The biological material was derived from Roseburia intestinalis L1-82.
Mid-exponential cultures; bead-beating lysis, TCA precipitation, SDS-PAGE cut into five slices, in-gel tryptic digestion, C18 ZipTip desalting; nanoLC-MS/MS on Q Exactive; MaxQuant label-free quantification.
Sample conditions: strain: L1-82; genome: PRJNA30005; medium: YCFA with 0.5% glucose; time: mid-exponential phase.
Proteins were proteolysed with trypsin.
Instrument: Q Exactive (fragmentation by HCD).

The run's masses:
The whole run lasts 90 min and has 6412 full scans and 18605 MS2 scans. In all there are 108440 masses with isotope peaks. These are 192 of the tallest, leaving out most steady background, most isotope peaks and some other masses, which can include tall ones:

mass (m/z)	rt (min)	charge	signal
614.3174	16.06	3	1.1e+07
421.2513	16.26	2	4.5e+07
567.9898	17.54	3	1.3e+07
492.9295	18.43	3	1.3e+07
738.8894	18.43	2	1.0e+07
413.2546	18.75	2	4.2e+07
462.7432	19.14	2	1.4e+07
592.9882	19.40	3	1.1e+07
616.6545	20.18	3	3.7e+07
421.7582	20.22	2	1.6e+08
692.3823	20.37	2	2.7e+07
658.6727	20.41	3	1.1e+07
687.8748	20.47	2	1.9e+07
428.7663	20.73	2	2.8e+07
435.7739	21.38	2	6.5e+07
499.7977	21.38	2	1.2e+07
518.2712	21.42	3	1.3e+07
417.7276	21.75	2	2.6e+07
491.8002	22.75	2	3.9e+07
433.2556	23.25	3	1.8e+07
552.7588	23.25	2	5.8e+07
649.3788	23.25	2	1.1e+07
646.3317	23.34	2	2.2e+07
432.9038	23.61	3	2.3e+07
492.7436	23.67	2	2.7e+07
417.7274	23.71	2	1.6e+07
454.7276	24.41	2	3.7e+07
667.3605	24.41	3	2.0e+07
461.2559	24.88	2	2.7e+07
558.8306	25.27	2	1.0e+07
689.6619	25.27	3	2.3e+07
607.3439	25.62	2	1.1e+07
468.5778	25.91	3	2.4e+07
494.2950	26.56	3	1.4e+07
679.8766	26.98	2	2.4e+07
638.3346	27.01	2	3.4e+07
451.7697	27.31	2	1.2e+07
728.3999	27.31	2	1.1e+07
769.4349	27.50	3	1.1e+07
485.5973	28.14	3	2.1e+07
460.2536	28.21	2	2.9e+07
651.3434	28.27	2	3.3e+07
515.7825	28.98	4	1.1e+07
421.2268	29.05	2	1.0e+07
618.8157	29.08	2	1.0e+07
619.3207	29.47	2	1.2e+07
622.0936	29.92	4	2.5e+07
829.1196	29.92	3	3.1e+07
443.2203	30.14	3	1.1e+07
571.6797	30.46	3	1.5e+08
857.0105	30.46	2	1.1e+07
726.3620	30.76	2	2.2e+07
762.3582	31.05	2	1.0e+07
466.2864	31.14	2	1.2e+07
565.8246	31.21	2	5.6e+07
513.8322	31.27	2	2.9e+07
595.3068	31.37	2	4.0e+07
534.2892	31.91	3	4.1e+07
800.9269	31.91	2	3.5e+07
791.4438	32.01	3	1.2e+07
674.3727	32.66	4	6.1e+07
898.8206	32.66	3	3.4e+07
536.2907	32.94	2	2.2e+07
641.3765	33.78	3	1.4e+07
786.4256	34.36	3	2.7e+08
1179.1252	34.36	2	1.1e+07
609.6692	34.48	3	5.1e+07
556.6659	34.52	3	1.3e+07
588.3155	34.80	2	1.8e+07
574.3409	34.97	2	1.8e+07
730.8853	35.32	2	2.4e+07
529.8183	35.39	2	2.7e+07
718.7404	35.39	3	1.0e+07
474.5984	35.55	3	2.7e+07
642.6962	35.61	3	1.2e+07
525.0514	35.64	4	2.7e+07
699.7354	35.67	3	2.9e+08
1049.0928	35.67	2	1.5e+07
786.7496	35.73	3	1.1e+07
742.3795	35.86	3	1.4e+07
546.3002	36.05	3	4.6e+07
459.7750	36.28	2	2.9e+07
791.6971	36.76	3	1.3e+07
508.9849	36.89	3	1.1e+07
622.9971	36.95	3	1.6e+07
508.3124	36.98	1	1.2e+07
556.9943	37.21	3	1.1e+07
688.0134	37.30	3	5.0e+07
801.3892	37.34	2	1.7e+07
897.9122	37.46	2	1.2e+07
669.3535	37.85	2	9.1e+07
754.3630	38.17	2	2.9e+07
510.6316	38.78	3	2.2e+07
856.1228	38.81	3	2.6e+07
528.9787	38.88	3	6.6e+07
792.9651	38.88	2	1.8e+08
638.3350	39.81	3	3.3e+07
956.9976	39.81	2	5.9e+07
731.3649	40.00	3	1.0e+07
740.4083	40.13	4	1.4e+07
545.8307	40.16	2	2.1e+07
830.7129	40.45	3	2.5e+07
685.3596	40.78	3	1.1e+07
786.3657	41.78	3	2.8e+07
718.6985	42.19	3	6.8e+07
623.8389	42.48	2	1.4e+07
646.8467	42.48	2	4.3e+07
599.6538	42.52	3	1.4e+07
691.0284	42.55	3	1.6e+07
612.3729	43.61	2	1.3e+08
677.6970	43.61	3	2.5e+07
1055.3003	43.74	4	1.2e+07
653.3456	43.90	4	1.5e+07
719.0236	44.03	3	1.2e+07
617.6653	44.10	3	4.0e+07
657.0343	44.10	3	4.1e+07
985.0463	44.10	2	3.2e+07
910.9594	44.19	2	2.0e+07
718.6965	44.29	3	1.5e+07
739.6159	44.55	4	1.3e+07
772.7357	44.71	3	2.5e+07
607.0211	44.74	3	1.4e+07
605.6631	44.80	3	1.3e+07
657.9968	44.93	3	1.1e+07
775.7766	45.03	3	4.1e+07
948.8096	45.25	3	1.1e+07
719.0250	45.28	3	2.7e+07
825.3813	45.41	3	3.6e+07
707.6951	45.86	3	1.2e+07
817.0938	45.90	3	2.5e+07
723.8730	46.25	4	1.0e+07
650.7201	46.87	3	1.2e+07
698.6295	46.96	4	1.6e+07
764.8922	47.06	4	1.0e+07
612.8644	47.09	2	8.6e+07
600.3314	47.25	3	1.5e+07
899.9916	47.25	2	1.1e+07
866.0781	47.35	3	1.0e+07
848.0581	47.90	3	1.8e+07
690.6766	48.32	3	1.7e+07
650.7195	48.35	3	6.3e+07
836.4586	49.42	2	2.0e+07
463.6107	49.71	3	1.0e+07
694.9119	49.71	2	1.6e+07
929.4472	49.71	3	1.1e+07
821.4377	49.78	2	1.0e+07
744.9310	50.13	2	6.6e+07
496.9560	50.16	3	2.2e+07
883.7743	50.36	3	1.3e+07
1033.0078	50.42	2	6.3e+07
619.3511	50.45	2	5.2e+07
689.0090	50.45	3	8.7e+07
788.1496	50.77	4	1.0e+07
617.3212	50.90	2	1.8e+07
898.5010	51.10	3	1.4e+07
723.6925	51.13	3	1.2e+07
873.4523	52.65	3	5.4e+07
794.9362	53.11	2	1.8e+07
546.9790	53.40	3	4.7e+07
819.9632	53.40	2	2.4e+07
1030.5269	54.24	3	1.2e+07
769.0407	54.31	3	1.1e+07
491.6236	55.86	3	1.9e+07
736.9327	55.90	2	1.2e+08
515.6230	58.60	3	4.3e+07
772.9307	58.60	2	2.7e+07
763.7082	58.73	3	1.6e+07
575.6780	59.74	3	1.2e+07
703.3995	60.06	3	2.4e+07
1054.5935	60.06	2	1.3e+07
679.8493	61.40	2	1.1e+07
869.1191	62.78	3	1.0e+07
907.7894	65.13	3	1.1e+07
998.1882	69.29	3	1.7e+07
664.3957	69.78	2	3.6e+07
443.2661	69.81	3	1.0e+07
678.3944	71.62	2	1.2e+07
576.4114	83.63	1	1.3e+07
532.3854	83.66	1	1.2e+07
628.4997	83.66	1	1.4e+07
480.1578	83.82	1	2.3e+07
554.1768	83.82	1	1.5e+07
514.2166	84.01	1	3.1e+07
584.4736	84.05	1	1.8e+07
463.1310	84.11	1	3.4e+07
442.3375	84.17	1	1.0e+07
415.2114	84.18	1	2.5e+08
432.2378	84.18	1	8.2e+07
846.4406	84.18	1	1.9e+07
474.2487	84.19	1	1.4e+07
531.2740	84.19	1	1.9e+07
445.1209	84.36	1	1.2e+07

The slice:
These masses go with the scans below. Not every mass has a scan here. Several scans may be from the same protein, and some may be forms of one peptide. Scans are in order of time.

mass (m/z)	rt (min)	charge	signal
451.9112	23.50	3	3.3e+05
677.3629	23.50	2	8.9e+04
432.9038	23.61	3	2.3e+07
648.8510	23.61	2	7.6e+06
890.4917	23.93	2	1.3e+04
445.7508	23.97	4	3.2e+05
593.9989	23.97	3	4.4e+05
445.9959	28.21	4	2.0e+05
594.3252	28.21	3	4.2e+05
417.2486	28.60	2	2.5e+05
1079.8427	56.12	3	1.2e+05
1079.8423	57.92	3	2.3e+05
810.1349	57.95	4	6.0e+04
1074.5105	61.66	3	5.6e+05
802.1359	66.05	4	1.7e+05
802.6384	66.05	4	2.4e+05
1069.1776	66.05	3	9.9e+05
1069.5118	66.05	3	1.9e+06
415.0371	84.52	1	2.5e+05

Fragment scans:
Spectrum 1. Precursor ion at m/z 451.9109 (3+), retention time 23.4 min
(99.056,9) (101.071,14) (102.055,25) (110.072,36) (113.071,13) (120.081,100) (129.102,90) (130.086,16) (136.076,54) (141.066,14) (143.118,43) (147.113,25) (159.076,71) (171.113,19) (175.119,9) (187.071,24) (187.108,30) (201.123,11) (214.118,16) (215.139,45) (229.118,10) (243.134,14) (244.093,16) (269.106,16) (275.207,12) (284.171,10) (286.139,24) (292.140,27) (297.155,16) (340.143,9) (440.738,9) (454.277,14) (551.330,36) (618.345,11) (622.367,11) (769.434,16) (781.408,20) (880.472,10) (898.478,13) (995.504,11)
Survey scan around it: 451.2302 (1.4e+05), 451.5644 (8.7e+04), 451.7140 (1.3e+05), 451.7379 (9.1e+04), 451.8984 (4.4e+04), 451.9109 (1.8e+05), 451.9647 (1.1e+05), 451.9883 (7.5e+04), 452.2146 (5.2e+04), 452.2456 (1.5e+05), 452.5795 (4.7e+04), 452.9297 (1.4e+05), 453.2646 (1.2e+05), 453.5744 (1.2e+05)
Fragment matches: F immonium (120.081), y1-H2O (129.102), a2 (215.139), H immonium (110.072), y4 (551.330), E immonium (102.055), y1 (147.113), GVE internal (286.139), y6 (769.434), y1-NH3 (130.086), EGG internal (244.093), GGV internal (214.118), b2 (243.134), y3 (454.277), y7 (898.478), y5 (622.367), y7-H2O (880.472), y7-H2O(2+) (440.738)
Proposed sequence: LEGGVEFAPH[+57.0215]IK
Confidence: 75%
From: 3-methyl-2-oxobutanoate hydroxymethyltransferase (panB, C7GCJ1), if the peptide is right

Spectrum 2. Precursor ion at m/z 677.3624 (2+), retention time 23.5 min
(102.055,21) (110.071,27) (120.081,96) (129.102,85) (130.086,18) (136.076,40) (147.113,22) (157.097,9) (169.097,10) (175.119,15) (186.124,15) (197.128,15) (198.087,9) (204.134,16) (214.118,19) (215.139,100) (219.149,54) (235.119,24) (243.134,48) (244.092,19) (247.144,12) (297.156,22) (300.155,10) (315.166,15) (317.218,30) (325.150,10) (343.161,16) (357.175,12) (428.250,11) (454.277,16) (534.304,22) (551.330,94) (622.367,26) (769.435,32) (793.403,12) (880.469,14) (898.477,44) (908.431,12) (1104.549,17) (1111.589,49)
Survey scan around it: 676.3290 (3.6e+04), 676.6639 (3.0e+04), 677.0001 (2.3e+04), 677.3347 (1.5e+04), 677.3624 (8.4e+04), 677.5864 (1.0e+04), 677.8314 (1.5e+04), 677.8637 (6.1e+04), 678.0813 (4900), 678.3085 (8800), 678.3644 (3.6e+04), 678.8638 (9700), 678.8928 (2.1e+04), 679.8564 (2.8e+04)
Fragment matches: a2 (215.139), F immonium (120.081), y4 (551.330), y1-H2O (129.102), y10 (1111.589), b2 (243.134), y7 (898.477), y6 (769.435), H immonium (110.071), y5 (622.367), y1 (147.113), y4-NH3 (534.304), E immonium (102.055), GGV internal (214.118), EGG internal (244.092), y1-NH3 (130.086), y3 (454.277), EGGV internal (343.161), y7-H2O (880.469), b4 (357.175), AP internal (169.097), b3 (300.155), GV internal (157.097)
Proposed sequence: LEGGVEFAPH[+57.0215]IK
Confidence: 35%
Also possible: LEGGVEFAPHIK[+57.0215] (25%)
Positional isomers that this scan does not fully resolve.
From: 3-methyl-2-oxobutanoate hydroxymethyltransferase (panB, C7GCJ1), if the peptide is right

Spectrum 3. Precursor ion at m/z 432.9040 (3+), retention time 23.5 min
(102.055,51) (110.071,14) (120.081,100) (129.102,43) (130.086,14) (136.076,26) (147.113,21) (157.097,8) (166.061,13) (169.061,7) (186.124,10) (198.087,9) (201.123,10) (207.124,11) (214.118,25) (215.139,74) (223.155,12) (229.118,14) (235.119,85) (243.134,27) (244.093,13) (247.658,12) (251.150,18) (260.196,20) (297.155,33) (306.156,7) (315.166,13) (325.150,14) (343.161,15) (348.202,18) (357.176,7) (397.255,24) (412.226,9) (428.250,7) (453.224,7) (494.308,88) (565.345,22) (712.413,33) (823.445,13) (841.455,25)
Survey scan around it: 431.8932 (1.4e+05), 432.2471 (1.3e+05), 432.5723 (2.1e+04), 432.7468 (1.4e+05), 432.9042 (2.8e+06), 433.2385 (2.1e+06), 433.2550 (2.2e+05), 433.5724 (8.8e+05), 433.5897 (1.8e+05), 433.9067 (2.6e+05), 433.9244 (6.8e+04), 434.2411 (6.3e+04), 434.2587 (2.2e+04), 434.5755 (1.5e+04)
Fragment matches: F immonium (120.081), y4 (494.308), PH internal (235.119), a2 (215.139), E immonium (102.055), y1-H2O (129.102), y6 (712.413), b2 (243.134), y7 (841.455), GGV internal (214.118), y3 (397.255), y5 (565.345), y1 (147.113), y2 (260.196), PHI internal (348.202), HI internal (251.150), EGGV internal (343.161), H immonium (110.071), VE internal (229.118), y1-NH3 (130.086), EGG internal (244.093), y7-H2O (823.445), y4(2+) (247.658), HI-CO internal (223.155), PH-CO internal (207.124), VE-CO internal (201.123), y7-H2O(2+) (412.226), GV internal (157.097), b4 (357.176), APH internal (306.156), FAPH internal (453.224)
Proposed sequence: LEGGVEFAPHIK
Confidence: 99%
From: 3-methyl-2-oxobutanoate hydroxymethyltransferase (panB, C7GCJ1)

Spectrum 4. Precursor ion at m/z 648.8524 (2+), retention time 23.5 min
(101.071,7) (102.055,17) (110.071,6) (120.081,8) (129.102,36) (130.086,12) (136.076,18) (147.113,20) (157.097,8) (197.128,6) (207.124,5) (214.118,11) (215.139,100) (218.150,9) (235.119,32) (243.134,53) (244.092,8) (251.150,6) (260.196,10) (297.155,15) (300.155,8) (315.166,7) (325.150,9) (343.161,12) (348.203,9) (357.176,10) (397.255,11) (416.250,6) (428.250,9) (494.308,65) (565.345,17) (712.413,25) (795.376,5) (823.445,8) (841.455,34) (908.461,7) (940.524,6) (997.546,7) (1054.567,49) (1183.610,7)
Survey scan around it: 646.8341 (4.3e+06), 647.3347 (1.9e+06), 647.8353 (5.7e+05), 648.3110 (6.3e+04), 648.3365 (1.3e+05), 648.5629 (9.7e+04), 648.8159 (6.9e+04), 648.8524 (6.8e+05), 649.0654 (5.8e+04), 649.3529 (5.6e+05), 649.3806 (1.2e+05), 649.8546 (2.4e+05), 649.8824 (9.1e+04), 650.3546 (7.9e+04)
The same neutral mass as scan 3, in a different charge state and at about the same time. The peaks in common include that scan's b4, y1, y2, y3, y4, y5, y6 and y7.
Fragment matches: a2 (215.139), y4 (494.308), b2 (243.134), y10 (1054.567), y1-H2O (129.102), y7 (841.455), PH internal (235.119), y6 (712.413), y1 (147.113), E immonium (102.055), y5 (565.345), EGGV internal (343.161), y1-NH3 (130.086), GGV internal (214.118), y3 (397.255), y2 (260.196), b4 (357.176), PHI internal (348.203), EGG internal (244.092), b3 (300.155), F immonium (120.081), y7-H2O (823.445), GV internal (157.097), y9 (997.546), y11 (1183.610), H immonium (110.071), HI internal (251.150), y8 (940.524), PH-CO internal (207.124)
Proposed sequence: LEGGVEFAPHIK
Confidence: 99%
From: 3-methyl-2-oxobutanoate hydroxymethyltransferase (panB, C7GCJ1)

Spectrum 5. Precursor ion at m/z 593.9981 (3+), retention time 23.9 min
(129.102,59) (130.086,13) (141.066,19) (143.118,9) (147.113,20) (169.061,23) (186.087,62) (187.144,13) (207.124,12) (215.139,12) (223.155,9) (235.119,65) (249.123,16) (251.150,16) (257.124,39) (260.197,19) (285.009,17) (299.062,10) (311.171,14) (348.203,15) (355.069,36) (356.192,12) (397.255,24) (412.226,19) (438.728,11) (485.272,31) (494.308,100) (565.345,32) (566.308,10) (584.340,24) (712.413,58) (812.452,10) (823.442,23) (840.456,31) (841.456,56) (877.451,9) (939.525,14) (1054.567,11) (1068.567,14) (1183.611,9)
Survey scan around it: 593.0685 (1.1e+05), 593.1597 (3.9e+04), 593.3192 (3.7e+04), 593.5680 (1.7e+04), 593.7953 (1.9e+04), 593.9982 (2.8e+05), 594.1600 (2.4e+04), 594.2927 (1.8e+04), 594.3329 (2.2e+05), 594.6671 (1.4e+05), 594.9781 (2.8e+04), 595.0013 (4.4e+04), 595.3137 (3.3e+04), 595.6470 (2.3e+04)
Relative to scan 4, the neutral mass is about 483.28 Da heavier. The peaks in common include that scan's y2, y3, y4, y5, y6, y7, y10 and y11. Shifted by that mass: that scan's b4 to 840.456 (b9 here).
Fragment matches: y4 (494.308), PH internal (235.119), b2 (186.087), y1-H2O (129.102), y6 (712.413), y7 (841.456), b3 (257.124), y5 (565.345), b9 (840.456), y3 (397.255), b2-NH3 (169.061), y1 (147.113), y2 (260.197), HI internal (251.150), PHI internal (348.203), b10 (939.525), b11 (1068.567), y1-NH3 (130.086), PH-CO internal (207.124), b4 (356.192), y10 (1054.567), y11 (1183.611), HI-CO internal (223.155)
Proposed sequence: ANAVKLEGGVEFAPHIK
Confidence: 99%
From: 3-methyl-2-oxobutanoate hydroxymethyltransferase (panB, C7GCJ1)

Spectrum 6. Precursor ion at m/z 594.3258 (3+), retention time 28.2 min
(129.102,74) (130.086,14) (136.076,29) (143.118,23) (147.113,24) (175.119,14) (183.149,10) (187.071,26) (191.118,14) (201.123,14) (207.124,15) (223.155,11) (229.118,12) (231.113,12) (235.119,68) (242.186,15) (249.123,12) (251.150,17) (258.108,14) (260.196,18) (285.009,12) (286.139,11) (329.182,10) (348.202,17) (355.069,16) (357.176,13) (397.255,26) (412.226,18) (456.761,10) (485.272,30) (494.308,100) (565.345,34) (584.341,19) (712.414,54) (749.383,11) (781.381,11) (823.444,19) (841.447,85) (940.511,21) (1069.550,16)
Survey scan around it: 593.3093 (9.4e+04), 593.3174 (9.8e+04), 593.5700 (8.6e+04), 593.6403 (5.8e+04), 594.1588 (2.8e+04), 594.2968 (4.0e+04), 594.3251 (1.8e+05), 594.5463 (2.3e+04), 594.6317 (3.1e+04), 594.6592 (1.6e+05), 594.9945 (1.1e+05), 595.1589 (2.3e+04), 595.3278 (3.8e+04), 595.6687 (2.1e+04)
Against scan 5, this peptide measures about 0.98 Da heavier. The peaks in common include that scan's y1, y2, y3, y4, y5 and y6. Shifted by that mass: that scan's b2 to 187.071, b3 to 258.108, b4 to 357.176, b9 to 841.447, b10 to 940.511.
Fragment matches: y4 (494.308), b9 (841.447), y1-H2O (129.102), PH internal (235.119), y6 (712.414), y5 (565.345), b5 (485.272), b2 (187.071), y3 (397.255), y1 (147.113), b10 (940.511), y2 (260.196), PHI internal (348.202), HI internal (251.150), b11 (1069.550), y2-H2O (242.186), PH-CO internal (207.124), y1-NH3 (130.086), b3 (258.108), VE-CO internal (201.123), b4 (357.176), VE internal (229.118), HI-CO internal (223.155), N[+0.9840]AV internal (286.139), a4 (329.182)
Proposed sequence: AN[+0.9840]AVKLEGGVEFAPHIK
Confidence: 98%
From: 3-methyl-2-oxobutanoate hydroxymethyltransferase (panB, C7GCJ1)

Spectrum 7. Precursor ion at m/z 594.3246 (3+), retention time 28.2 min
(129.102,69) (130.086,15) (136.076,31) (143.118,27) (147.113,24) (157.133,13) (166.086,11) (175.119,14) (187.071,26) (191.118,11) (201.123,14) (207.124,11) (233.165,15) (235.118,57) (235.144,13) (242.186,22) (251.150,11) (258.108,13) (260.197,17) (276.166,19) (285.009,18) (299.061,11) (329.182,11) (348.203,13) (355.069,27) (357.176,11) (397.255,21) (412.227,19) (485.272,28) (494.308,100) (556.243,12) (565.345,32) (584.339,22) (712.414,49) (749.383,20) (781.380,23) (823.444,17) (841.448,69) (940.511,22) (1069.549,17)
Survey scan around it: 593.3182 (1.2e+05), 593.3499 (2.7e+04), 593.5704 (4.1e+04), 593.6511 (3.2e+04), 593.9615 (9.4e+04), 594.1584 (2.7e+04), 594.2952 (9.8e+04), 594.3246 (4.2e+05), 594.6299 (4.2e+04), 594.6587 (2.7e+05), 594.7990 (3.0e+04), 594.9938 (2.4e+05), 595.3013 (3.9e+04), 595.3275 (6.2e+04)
The same precursor as scan 6 and at about the same time. Shared peaks include that scan's b10, b11, y1, y2, y3, y4, y5 and y6.
Fragment matches: y4 (494.308), b9 (841.448), y1-H2O (129.102), PH internal (235.118), y6 (712.414), y5 (565.345), b5 (485.272), b2 (187.071), y1 (147.113), b10 (940.511), y2-H2O (242.186), y3 (397.255), b11 (1069.549), y2 (260.197), y1-NH3 (130.086), b3 (258.108), PHI internal (348.203), HI internal (251.150), PH-CO internal (207.124), b4 (357.176), a4 (329.182)
Proposed sequence: AN[+0.9840]AVKLEGGVEFAPHIK
Confidence: 98%
From: 3-methyl-2-oxobutanoate hydroxymethyltransferase (panB, C7GCJ1)

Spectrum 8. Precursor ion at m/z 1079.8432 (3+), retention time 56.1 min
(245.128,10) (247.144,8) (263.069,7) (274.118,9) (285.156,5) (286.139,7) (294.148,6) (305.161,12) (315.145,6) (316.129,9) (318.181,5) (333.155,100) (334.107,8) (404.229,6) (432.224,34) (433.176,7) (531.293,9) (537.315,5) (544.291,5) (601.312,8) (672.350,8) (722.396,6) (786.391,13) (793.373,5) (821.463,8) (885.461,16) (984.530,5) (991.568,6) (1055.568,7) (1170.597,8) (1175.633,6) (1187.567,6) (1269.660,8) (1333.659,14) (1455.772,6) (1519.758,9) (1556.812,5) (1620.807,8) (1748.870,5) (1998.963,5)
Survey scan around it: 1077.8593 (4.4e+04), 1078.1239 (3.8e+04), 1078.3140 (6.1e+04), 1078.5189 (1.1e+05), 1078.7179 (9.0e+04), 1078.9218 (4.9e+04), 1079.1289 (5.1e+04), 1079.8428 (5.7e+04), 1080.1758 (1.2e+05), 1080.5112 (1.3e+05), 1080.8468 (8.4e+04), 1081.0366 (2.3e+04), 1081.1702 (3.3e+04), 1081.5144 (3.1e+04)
Fragment matches: b3 (333.155), b4 (432.224), y8 (885.461), y12 (1333.659), y7 (786.391), a3 (305.161), PF internal (245.128), b3-NH3 (316.129), y14 (1519.758), b5 (531.293), y12-CH4SO (1269.660), FV internal (247.144), y8-CH4SO (821.463), y15 (1620.807), y5 (601.312), ADM[+15.9949] internal (334.107), y11 (1170.597), y6 (672.350), VADM[+15.9949] internal (433.176), DM[+15.9949] internal (263.069), VAD internal (286.139), y10 (1055.568), a4 (404.229), y7-CH4SO (722.396), b3-H2O (315.145), y21(2+) (1187.567), y10-CH4SO (991.568), y2 (294.148), y18 (1998.963), y16 (1748.870), VNA internal (285.156), y9 (984.530), y15-CH4SO (1556.812), y5-CH4SO (537.315), AFV internal (318.181), y4 (544.291)
Proposed sequence: NAFVVADM[+15.9949]PFMSYQTSVYDAVVNAGHLM[+15.9949]K
Confidence: 95%
From: 3-methyl-2-oxobutanoate hydroxymethyltransferase (panB, C7GCJ1)

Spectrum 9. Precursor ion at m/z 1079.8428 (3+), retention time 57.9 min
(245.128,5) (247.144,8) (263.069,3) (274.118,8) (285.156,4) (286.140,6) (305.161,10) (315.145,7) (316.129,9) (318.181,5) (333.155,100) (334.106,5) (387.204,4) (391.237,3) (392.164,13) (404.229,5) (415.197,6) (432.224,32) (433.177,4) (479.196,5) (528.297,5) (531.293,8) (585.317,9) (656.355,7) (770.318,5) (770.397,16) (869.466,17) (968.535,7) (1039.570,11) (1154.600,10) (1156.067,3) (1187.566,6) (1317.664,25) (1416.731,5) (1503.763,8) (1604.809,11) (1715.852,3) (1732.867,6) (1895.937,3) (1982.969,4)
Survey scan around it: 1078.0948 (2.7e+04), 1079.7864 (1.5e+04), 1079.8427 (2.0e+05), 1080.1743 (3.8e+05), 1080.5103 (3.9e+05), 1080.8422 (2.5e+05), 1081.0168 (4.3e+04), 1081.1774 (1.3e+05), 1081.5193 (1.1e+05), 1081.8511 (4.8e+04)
Same precursor as scan 8, but 2 min later. A modification may sit on another residue here, which would move the fragments between the two sites. Recurring here: that scan's b3, b4, b5 and y21(2+).
Fragment matches: b3 (333.155), b4 (432.224), y12 (1317.664), y8 (869.466), y7 (770.397), M[+15.9949]PF internal (392.164), y10 (1039.570), y15 (1604.809), a3 (305.161), y11 (1154.600), y5 (585.317), b3-NH3 (316.129), y14 (1503.763), b5 (531.293), FV internal (247.144), y6 (656.355), y9 (968.535), b3-H2O (315.145), y21(2+) (1187.566), VAD internal (286.140), y16 (1732.867), b4-NH3 (415.197), ADM[+15.9949] internal (334.106), y13 (1416.731), a4 (404.229), PFM[+15.9949]S internal (479.196), PFM[+15.9949]SYQ internal (770.318), AFV internal (318.181), y4 (528.297), PF internal (245.128), y18 (1982.969), VNA internal (285.156), VADM[+15.9949] internal (433.177), y16-NH3 (1715.852), y3 (391.237), y17 (1895.937), DM[+15.9949] internal (263.069)
Proposed sequence: NAFVVADM[+15.9949]PFM[+15.9949]SYQTSVYDAVVNAGHLMK
Confidence: 99%
From: 3-methyl-2-oxobutanoate hydroxymethyltransferase (panB, C7GCJ1)

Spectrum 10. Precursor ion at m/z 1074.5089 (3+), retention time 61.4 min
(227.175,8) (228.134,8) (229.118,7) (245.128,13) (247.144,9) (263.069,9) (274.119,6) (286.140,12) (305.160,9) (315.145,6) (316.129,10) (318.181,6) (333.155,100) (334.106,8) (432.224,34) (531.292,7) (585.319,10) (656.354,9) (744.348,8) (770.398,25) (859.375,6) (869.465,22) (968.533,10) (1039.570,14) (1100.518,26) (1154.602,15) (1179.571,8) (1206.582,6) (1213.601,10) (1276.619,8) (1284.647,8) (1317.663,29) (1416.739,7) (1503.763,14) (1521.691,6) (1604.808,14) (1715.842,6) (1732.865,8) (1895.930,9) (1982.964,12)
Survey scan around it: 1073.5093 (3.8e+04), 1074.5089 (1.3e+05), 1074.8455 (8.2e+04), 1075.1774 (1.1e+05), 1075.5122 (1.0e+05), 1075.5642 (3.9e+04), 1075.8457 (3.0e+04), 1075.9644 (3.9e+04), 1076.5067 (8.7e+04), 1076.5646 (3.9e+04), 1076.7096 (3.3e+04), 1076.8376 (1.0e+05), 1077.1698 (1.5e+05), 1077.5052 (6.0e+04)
Compared with scan 9, this peptide measures about 16.00 Da lighter. The peaks in common include that scan's y11, y12, y13, y14, y15, y16, y17 and y18. Moved by the same mass, divided by the ion's charge: scan 9's y21(2+) to 1179.571.
Fragment matches: b3 (333.155), b4 (432.224), y12 (1317.663), y7 (770.398), y8 (869.465), y11 (1154.602), y10 (1039.570), y15 (1604.808), y14 (1503.763), PF internal (245.128), y18 (1982.964), VAD internal (286.140), y9 (968.533), b3-NH3 (316.129), y5 (585.319), y17 (1895.930), DM[+15.9949] internal (263.069), FV internal (247.144), a3 (305.160), y6 (656.354), ADM[+15.9949] internal (334.106), y16 (1732.865), y21(2+) (1179.571), y13 (1416.739), b5 (531.292), y16-NH3 (1715.842), AFV internal (318.181), b3-H2O (315.145)
Proposed sequence: NAFVVADM[+15.9949]PFMSYQTSVYDAVVNAGHLMK
Confidence: 95%
From: 3-methyl-2-oxobutanoate hydroxymethyltransferase (panB, C7GCJ1)

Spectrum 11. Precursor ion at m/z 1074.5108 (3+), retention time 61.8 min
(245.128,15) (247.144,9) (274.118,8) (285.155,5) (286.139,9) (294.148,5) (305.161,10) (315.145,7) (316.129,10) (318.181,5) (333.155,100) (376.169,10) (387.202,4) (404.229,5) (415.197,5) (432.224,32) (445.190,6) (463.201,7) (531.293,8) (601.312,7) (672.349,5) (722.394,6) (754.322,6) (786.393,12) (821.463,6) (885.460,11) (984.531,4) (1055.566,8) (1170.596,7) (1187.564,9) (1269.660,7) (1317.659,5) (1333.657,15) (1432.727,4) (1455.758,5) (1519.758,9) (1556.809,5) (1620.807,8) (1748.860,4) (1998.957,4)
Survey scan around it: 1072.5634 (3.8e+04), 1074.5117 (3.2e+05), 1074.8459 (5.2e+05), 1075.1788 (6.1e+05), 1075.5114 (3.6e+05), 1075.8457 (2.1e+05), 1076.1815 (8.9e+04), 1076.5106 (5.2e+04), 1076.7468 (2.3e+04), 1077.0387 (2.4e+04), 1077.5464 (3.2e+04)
The same precursor as scan 10 and at about the same time. A modification may sit on another residue here, which would move the fragments between the two sites. The peaks in common include scan 10's b3, b4 and b5.
Fragment matches: b3 (333.155), b4 (432.224), y12 (1333.657), PF internal (245.128), y7 (786.393), y8 (885.460), MPF internal (376.169), b3-NH3 (316.129), a3 (305.161), y21(2+) (1187.564), FV internal (247.144), VAD internal (286.139), y14 (1519.758), y15 (1620.807), b5 (531.293), y10 (1055.566), y12-CH4SO (1269.660), y5 (601.312), PFMS internal (463.201), y11 (1170.596), b3-H2O (315.145), y7-CH4SO (722.394), PFMSYQ internal (754.322), y8-CH4SO (821.463), y6 (672.349), VNA internal (285.155), AFV internal (318.181), b4-NH3 (415.197), y15-CH4SO (1556.809), y14-CH4SO (1455.758), a4 (404.229), y2 (294.148), y16 (1748.860), y13 (1432.727), y9 (984.531), y18 (1998.957)
Proposed sequence: NAFVVADMPFMSYQTSVYDAVVNAGHLM[+15.9949]K
Confidence: 99%
From: 3-methyl-2-oxobutanoate hydroxymethyltransferase (panB, C7GCJ1)

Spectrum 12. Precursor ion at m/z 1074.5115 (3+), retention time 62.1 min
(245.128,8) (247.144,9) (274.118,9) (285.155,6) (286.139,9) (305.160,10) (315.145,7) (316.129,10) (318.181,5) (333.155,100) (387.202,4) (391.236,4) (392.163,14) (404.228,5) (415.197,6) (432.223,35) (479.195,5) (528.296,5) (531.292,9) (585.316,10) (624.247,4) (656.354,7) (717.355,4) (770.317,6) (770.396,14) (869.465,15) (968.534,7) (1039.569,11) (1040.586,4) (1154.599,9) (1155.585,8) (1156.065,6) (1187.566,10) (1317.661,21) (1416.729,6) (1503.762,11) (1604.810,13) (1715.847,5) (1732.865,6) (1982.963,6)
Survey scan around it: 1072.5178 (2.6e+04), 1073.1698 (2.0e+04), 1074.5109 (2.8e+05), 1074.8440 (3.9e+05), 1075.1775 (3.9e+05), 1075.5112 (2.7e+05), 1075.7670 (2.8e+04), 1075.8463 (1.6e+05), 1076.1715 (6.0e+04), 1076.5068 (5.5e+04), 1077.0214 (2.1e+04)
The same precursor as scan 11 and at about the same time. A modification may sit on another residue here, which would move the fragments between the two sites. Shared peaks include scan 11's b3, b4, b5 and y21(2+).
Fragment matches: b3 (333.155), b4 (432.223), y12 (1317.661), y8 (869.465), PFM[+15.9949] internal (392.163), y7 (770.396), y15 (1604.810), y10 (1039.569), y14 (1503.762), a3 (305.160), y21(2+) (1187.566), y5 (585.316), b3-NH3 (316.129), y11 (1154.599), b5 (531.292), FV internal (247.144), VAD internal (286.139), PF internal (245.128), b3-H2O (315.145), y6 (656.354), y9 (968.534), b4-NH3 (415.197), y16 (1732.865), y13 (1416.729), VNA internal (285.155), y18 (1982.963), PFM[+15.9949]SYQ internal (770.317), AFV internal (318.181), PFM[+15.9949]S internal (479.195), a4 (404.228), y4 (528.296), y16-NH3 (1715.847), b7 (717.355), y3 (391.236)
Proposed sequence: NAFVVADMPFM[+15.9949]SYQTSVYDAVVNAGHLMK
Confidence: 90%
Also possible: NAFVVADM[+15.9949]PFMSYQTSVYDAVVNAGHLMK (5%)
Positional isomers that this scan does not fully resolve.
From: 3-methyl-2-oxobutanoate hydroxymethyltransferase (panB, C7GCJ1)

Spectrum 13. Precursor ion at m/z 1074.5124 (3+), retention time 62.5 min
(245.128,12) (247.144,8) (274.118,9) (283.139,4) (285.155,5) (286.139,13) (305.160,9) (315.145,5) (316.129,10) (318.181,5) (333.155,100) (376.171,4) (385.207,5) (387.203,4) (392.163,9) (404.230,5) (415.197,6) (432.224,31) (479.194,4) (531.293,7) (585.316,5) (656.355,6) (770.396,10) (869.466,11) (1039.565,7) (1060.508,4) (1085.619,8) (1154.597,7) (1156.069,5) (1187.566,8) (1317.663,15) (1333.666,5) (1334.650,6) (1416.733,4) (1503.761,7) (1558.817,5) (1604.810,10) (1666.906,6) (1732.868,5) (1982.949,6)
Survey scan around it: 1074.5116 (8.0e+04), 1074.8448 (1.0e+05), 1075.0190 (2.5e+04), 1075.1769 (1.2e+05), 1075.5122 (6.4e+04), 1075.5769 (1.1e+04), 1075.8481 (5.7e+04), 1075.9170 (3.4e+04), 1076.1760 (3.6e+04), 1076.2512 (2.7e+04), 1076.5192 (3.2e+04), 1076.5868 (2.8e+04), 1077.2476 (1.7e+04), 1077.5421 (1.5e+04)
The same precursor as scan 12 and at about the same time. Shared peaks include that scan's y11, y12, y13, y14, y15, y16, y18 and y21(2+).
Fragment matches: b3 (333.155), b4 (432.224), y12 (1317.663), VAD internal (286.139), PF internal (245.128), y8 (869.466), y15 (1604.810), b3-NH3 (316.129), y7 (770.396), a3 (305.160), PFM[+15.9949] internal (392.163), y21(2+) (1187.566), FV internal (247.144), y11 (1154.597), y14 (1503.761), y10 (1039.565), b5 (531.293), y6 (656.355), b4-NH3 (415.197), y18 (1982.949), y5 (585.316), b3-H2O (315.145), VVAD internal (385.207), VNA internal (285.155), AFV internal (318.181), a4 (404.230), y16 (1732.868), y13 (1416.733), MPF internal (376.171), PFM[+15.9949]S internal (479.194)
Proposed sequence: NAFVVADMPFM[+15.9949]SYQTSVYDAVVNAGHLMK
Confidence: 90%
Also possible: NAFVVADM[+15.9949]PFMSYQTSVYDAVVNAGHLMK (10%)
Positional isomers that this scan does not fully resolve.
From: 3-methyl-2-oxobutanoate hydroxymethyltransferase (panB, C7GCJ1)

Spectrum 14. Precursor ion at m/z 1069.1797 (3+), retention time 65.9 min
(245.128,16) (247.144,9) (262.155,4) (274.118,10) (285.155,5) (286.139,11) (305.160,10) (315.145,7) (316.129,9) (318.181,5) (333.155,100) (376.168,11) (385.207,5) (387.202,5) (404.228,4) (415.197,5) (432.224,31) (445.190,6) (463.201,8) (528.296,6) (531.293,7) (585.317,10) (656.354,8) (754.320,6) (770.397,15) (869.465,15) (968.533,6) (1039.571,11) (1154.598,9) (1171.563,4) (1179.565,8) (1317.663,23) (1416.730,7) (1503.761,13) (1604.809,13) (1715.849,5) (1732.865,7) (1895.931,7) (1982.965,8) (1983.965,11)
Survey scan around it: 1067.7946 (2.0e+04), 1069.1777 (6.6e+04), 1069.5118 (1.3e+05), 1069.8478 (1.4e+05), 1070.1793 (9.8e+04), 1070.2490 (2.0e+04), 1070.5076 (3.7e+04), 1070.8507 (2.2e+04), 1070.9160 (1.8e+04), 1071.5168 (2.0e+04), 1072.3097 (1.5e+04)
Relative to scan 10, the neutral mass is about 15.99 Da lighter. The peaks in common include scan 10's y12, y13, y14, y15, y16, y17, y18 and y21(2+).
Fragment matches: b3 (333.155), b4 (432.224), y12 (1317.663), PF internal (245.128), y7 (770.397), y8 (869.465), y15 (1604.809), y14 (1503.761), MPF internal (376.168), VAD internal (286.139), y10 (1039.571), y18 13C (1983.965), a3 (305.160), y5 (585.317), y11 (1154.598), b3-NH3 (316.129), FV internal (247.144), y21(2+) (1179.565), y18 (1982.965), PFMS internal (463.201), y6 (656.354), y17 (1895.931), y16 (1732.865), b5 (531.293), y13 (1416.730), b3-H2O (315.145), y9 (968.533), PFMSYQ internal (754.320), y4 (528.296), VVAD internal (385.207), AFV internal (318.181), b4-NH3 (415.197), y16-NH3 (1715.849), VNA internal (285.155), a4 (404.228)
Proposed sequence: NAFVVADMPFMSYQTSVYDAVVNAGHLMK
Confidence: 99%
From: 3-methyl-2-oxobutanoate hydroxymethyltransferase (panB, C7GCJ1)

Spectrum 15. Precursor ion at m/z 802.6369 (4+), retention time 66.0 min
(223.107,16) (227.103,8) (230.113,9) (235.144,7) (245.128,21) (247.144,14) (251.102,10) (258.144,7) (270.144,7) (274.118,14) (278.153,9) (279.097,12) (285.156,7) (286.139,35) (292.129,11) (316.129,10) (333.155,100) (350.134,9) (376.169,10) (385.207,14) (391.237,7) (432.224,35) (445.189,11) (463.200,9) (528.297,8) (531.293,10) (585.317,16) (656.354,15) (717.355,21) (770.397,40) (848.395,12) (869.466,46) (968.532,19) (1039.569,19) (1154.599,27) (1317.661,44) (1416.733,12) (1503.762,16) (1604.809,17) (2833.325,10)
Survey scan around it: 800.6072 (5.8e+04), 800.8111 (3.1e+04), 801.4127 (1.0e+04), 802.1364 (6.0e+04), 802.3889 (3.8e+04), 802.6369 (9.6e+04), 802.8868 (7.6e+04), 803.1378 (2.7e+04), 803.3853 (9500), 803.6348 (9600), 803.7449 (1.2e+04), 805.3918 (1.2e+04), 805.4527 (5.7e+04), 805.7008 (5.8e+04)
Fragment matches: b3 (333.155), y8 (869.466), y12 (1317.661), y7 (770.397), b4 (432.224), VAD internal (286.139), y11 (1154.599), PF internal (245.128), b7 (717.355), y9 (968.532), y10 (1039.569), y15 (1604.809), y5 (585.317), SY-CO internal (223.107), y14 (1503.762), y6 (656.354), FV internal (247.144), VVAD internal (385.207), y13 (1416.733), YD internal (279.097), b8 (848.395), YQ internal (292.129), b3-NH3 (316.129), b5 (531.293), SY internal (251.102), MPF internal (376.169), y2 (278.153), PFMS internal (463.200), YDA internal (350.134), QT internal (230.113), y4 (528.297), VNA internal (285.156), y3 (391.237)
Proposed sequence: NAFVVADMPFMSYQTSVYDAVVNAGHLMK picked at isotope +2
Confidence: 95%
From: 3-methyl-2-oxobutanoate hydroxymethyltransferase (panB, C7GCJ1)

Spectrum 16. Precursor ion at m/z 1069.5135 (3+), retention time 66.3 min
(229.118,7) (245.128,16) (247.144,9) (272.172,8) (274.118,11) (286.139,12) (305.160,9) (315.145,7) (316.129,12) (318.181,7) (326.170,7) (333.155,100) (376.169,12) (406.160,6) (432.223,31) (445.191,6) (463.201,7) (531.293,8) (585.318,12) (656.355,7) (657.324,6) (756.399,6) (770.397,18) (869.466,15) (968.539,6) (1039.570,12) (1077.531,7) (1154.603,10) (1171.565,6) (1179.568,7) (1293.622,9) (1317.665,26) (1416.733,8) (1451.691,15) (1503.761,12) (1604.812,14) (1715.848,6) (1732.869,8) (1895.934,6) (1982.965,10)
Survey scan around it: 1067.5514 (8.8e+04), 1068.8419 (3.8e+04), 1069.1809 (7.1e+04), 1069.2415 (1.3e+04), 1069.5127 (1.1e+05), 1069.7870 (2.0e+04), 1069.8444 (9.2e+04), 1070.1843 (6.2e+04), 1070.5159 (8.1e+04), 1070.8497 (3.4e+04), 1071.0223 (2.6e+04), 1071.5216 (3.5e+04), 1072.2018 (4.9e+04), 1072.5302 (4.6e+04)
Fragment matches: b3 (333.155), b4 (432.223), y12 (1317.665), y7 (770.397), PF internal (245.128), y8 (869.466), y15 (1604.812), y10 (1039.570), b3-NH3 (316.129), y5 (585.318), VAD internal (286.139), y14 (1503.761), MPF internal (376.169), y11 (1154.603), y18 (1982.965), a3 (305.160), FV internal (247.144), y16 (1732.869), y13 (1416.733), b5 (531.293), b3-H2O (315.145), AFV internal (318.181), PFMS internal (463.201), y6 (656.355), y21(2+) (1179.568), y16-NH3 (1715.848), y9 (968.539), y17 (1895.934)
Proposed sequence: NAFVVADMPFMSYQTSVYDAVVNAGHLMK picked at isotope +1
Confidence: 99%
From: 3-methyl-2-oxobutanoate hydroxymethyltransferase (panB, C7GCJ1)

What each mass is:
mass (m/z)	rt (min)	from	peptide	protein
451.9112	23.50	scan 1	LEGGVEFAPH[+57.0215]IK (uncertain)	panB, if the peptide is right
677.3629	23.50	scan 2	LEGGVEFAPH[+57.0215]IK (only a guess)	panB, if the peptide is right
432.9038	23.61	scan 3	LEGGVEFAPHIK	panB
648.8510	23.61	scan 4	LEGGVEFAPHIK	panB
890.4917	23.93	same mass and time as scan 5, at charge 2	ANAVKLEGGVEFAPHIK	panB
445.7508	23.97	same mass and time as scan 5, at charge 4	ANAVKLEGGVEFAPHIK	panB
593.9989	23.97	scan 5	ANAVKLEGGVEFAPHIK	panB
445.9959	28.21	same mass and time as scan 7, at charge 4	AN[+0.9840]AVKLEGGVEFAPHIK	panB
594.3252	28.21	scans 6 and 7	AN[+0.9840]AVKLEGGVEFAPHIK	panB
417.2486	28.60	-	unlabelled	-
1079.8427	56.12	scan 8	NAFVVADM[+15.9949]PFMSYQTSVYDAVVNAGHLM[+15.9949]K	panB
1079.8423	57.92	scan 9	NAFVVADM[+15.9949]PFM[+15.9949]SYQTSVYDAVVNAGHLMK	panB
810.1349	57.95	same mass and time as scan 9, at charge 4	NAFVVADM[+15.9949]PFM[+15.9949]SYQTSVYDAVVNAGHLMK	panB
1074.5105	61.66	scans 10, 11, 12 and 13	NAFVVADMPFMSYQTSVYDAVVNAGHLM[+15.9949]K	panB
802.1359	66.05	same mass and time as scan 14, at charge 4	NAFVVADMPFMSYQTSVYDAVVNAGHLMK	panB
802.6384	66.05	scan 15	NAFVVADMPFMSYQTSVYDAVVNAGHLMK picked at isotope +2	panB
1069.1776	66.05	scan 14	NAFVVADMPFMSYQTSVYDAVVNAGHLMK	panB
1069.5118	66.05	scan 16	NAFVVADMPFMSYQTSVYDAVVNAGHLMK picked at isotope +1	panB
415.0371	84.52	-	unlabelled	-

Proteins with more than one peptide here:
- Scans 3, 4, 5, 6, 7, 8, 9, 10, 11, 12, 13, 14, 15 and 16: 3 peptides of 3-methyl-2-oxobutanoate hydroxymethyltransferase (panB, C7GCJ1). These scans cover residues 79-107 and 111-127 of its 277 residues. Scans 1 and 2 may belong here too.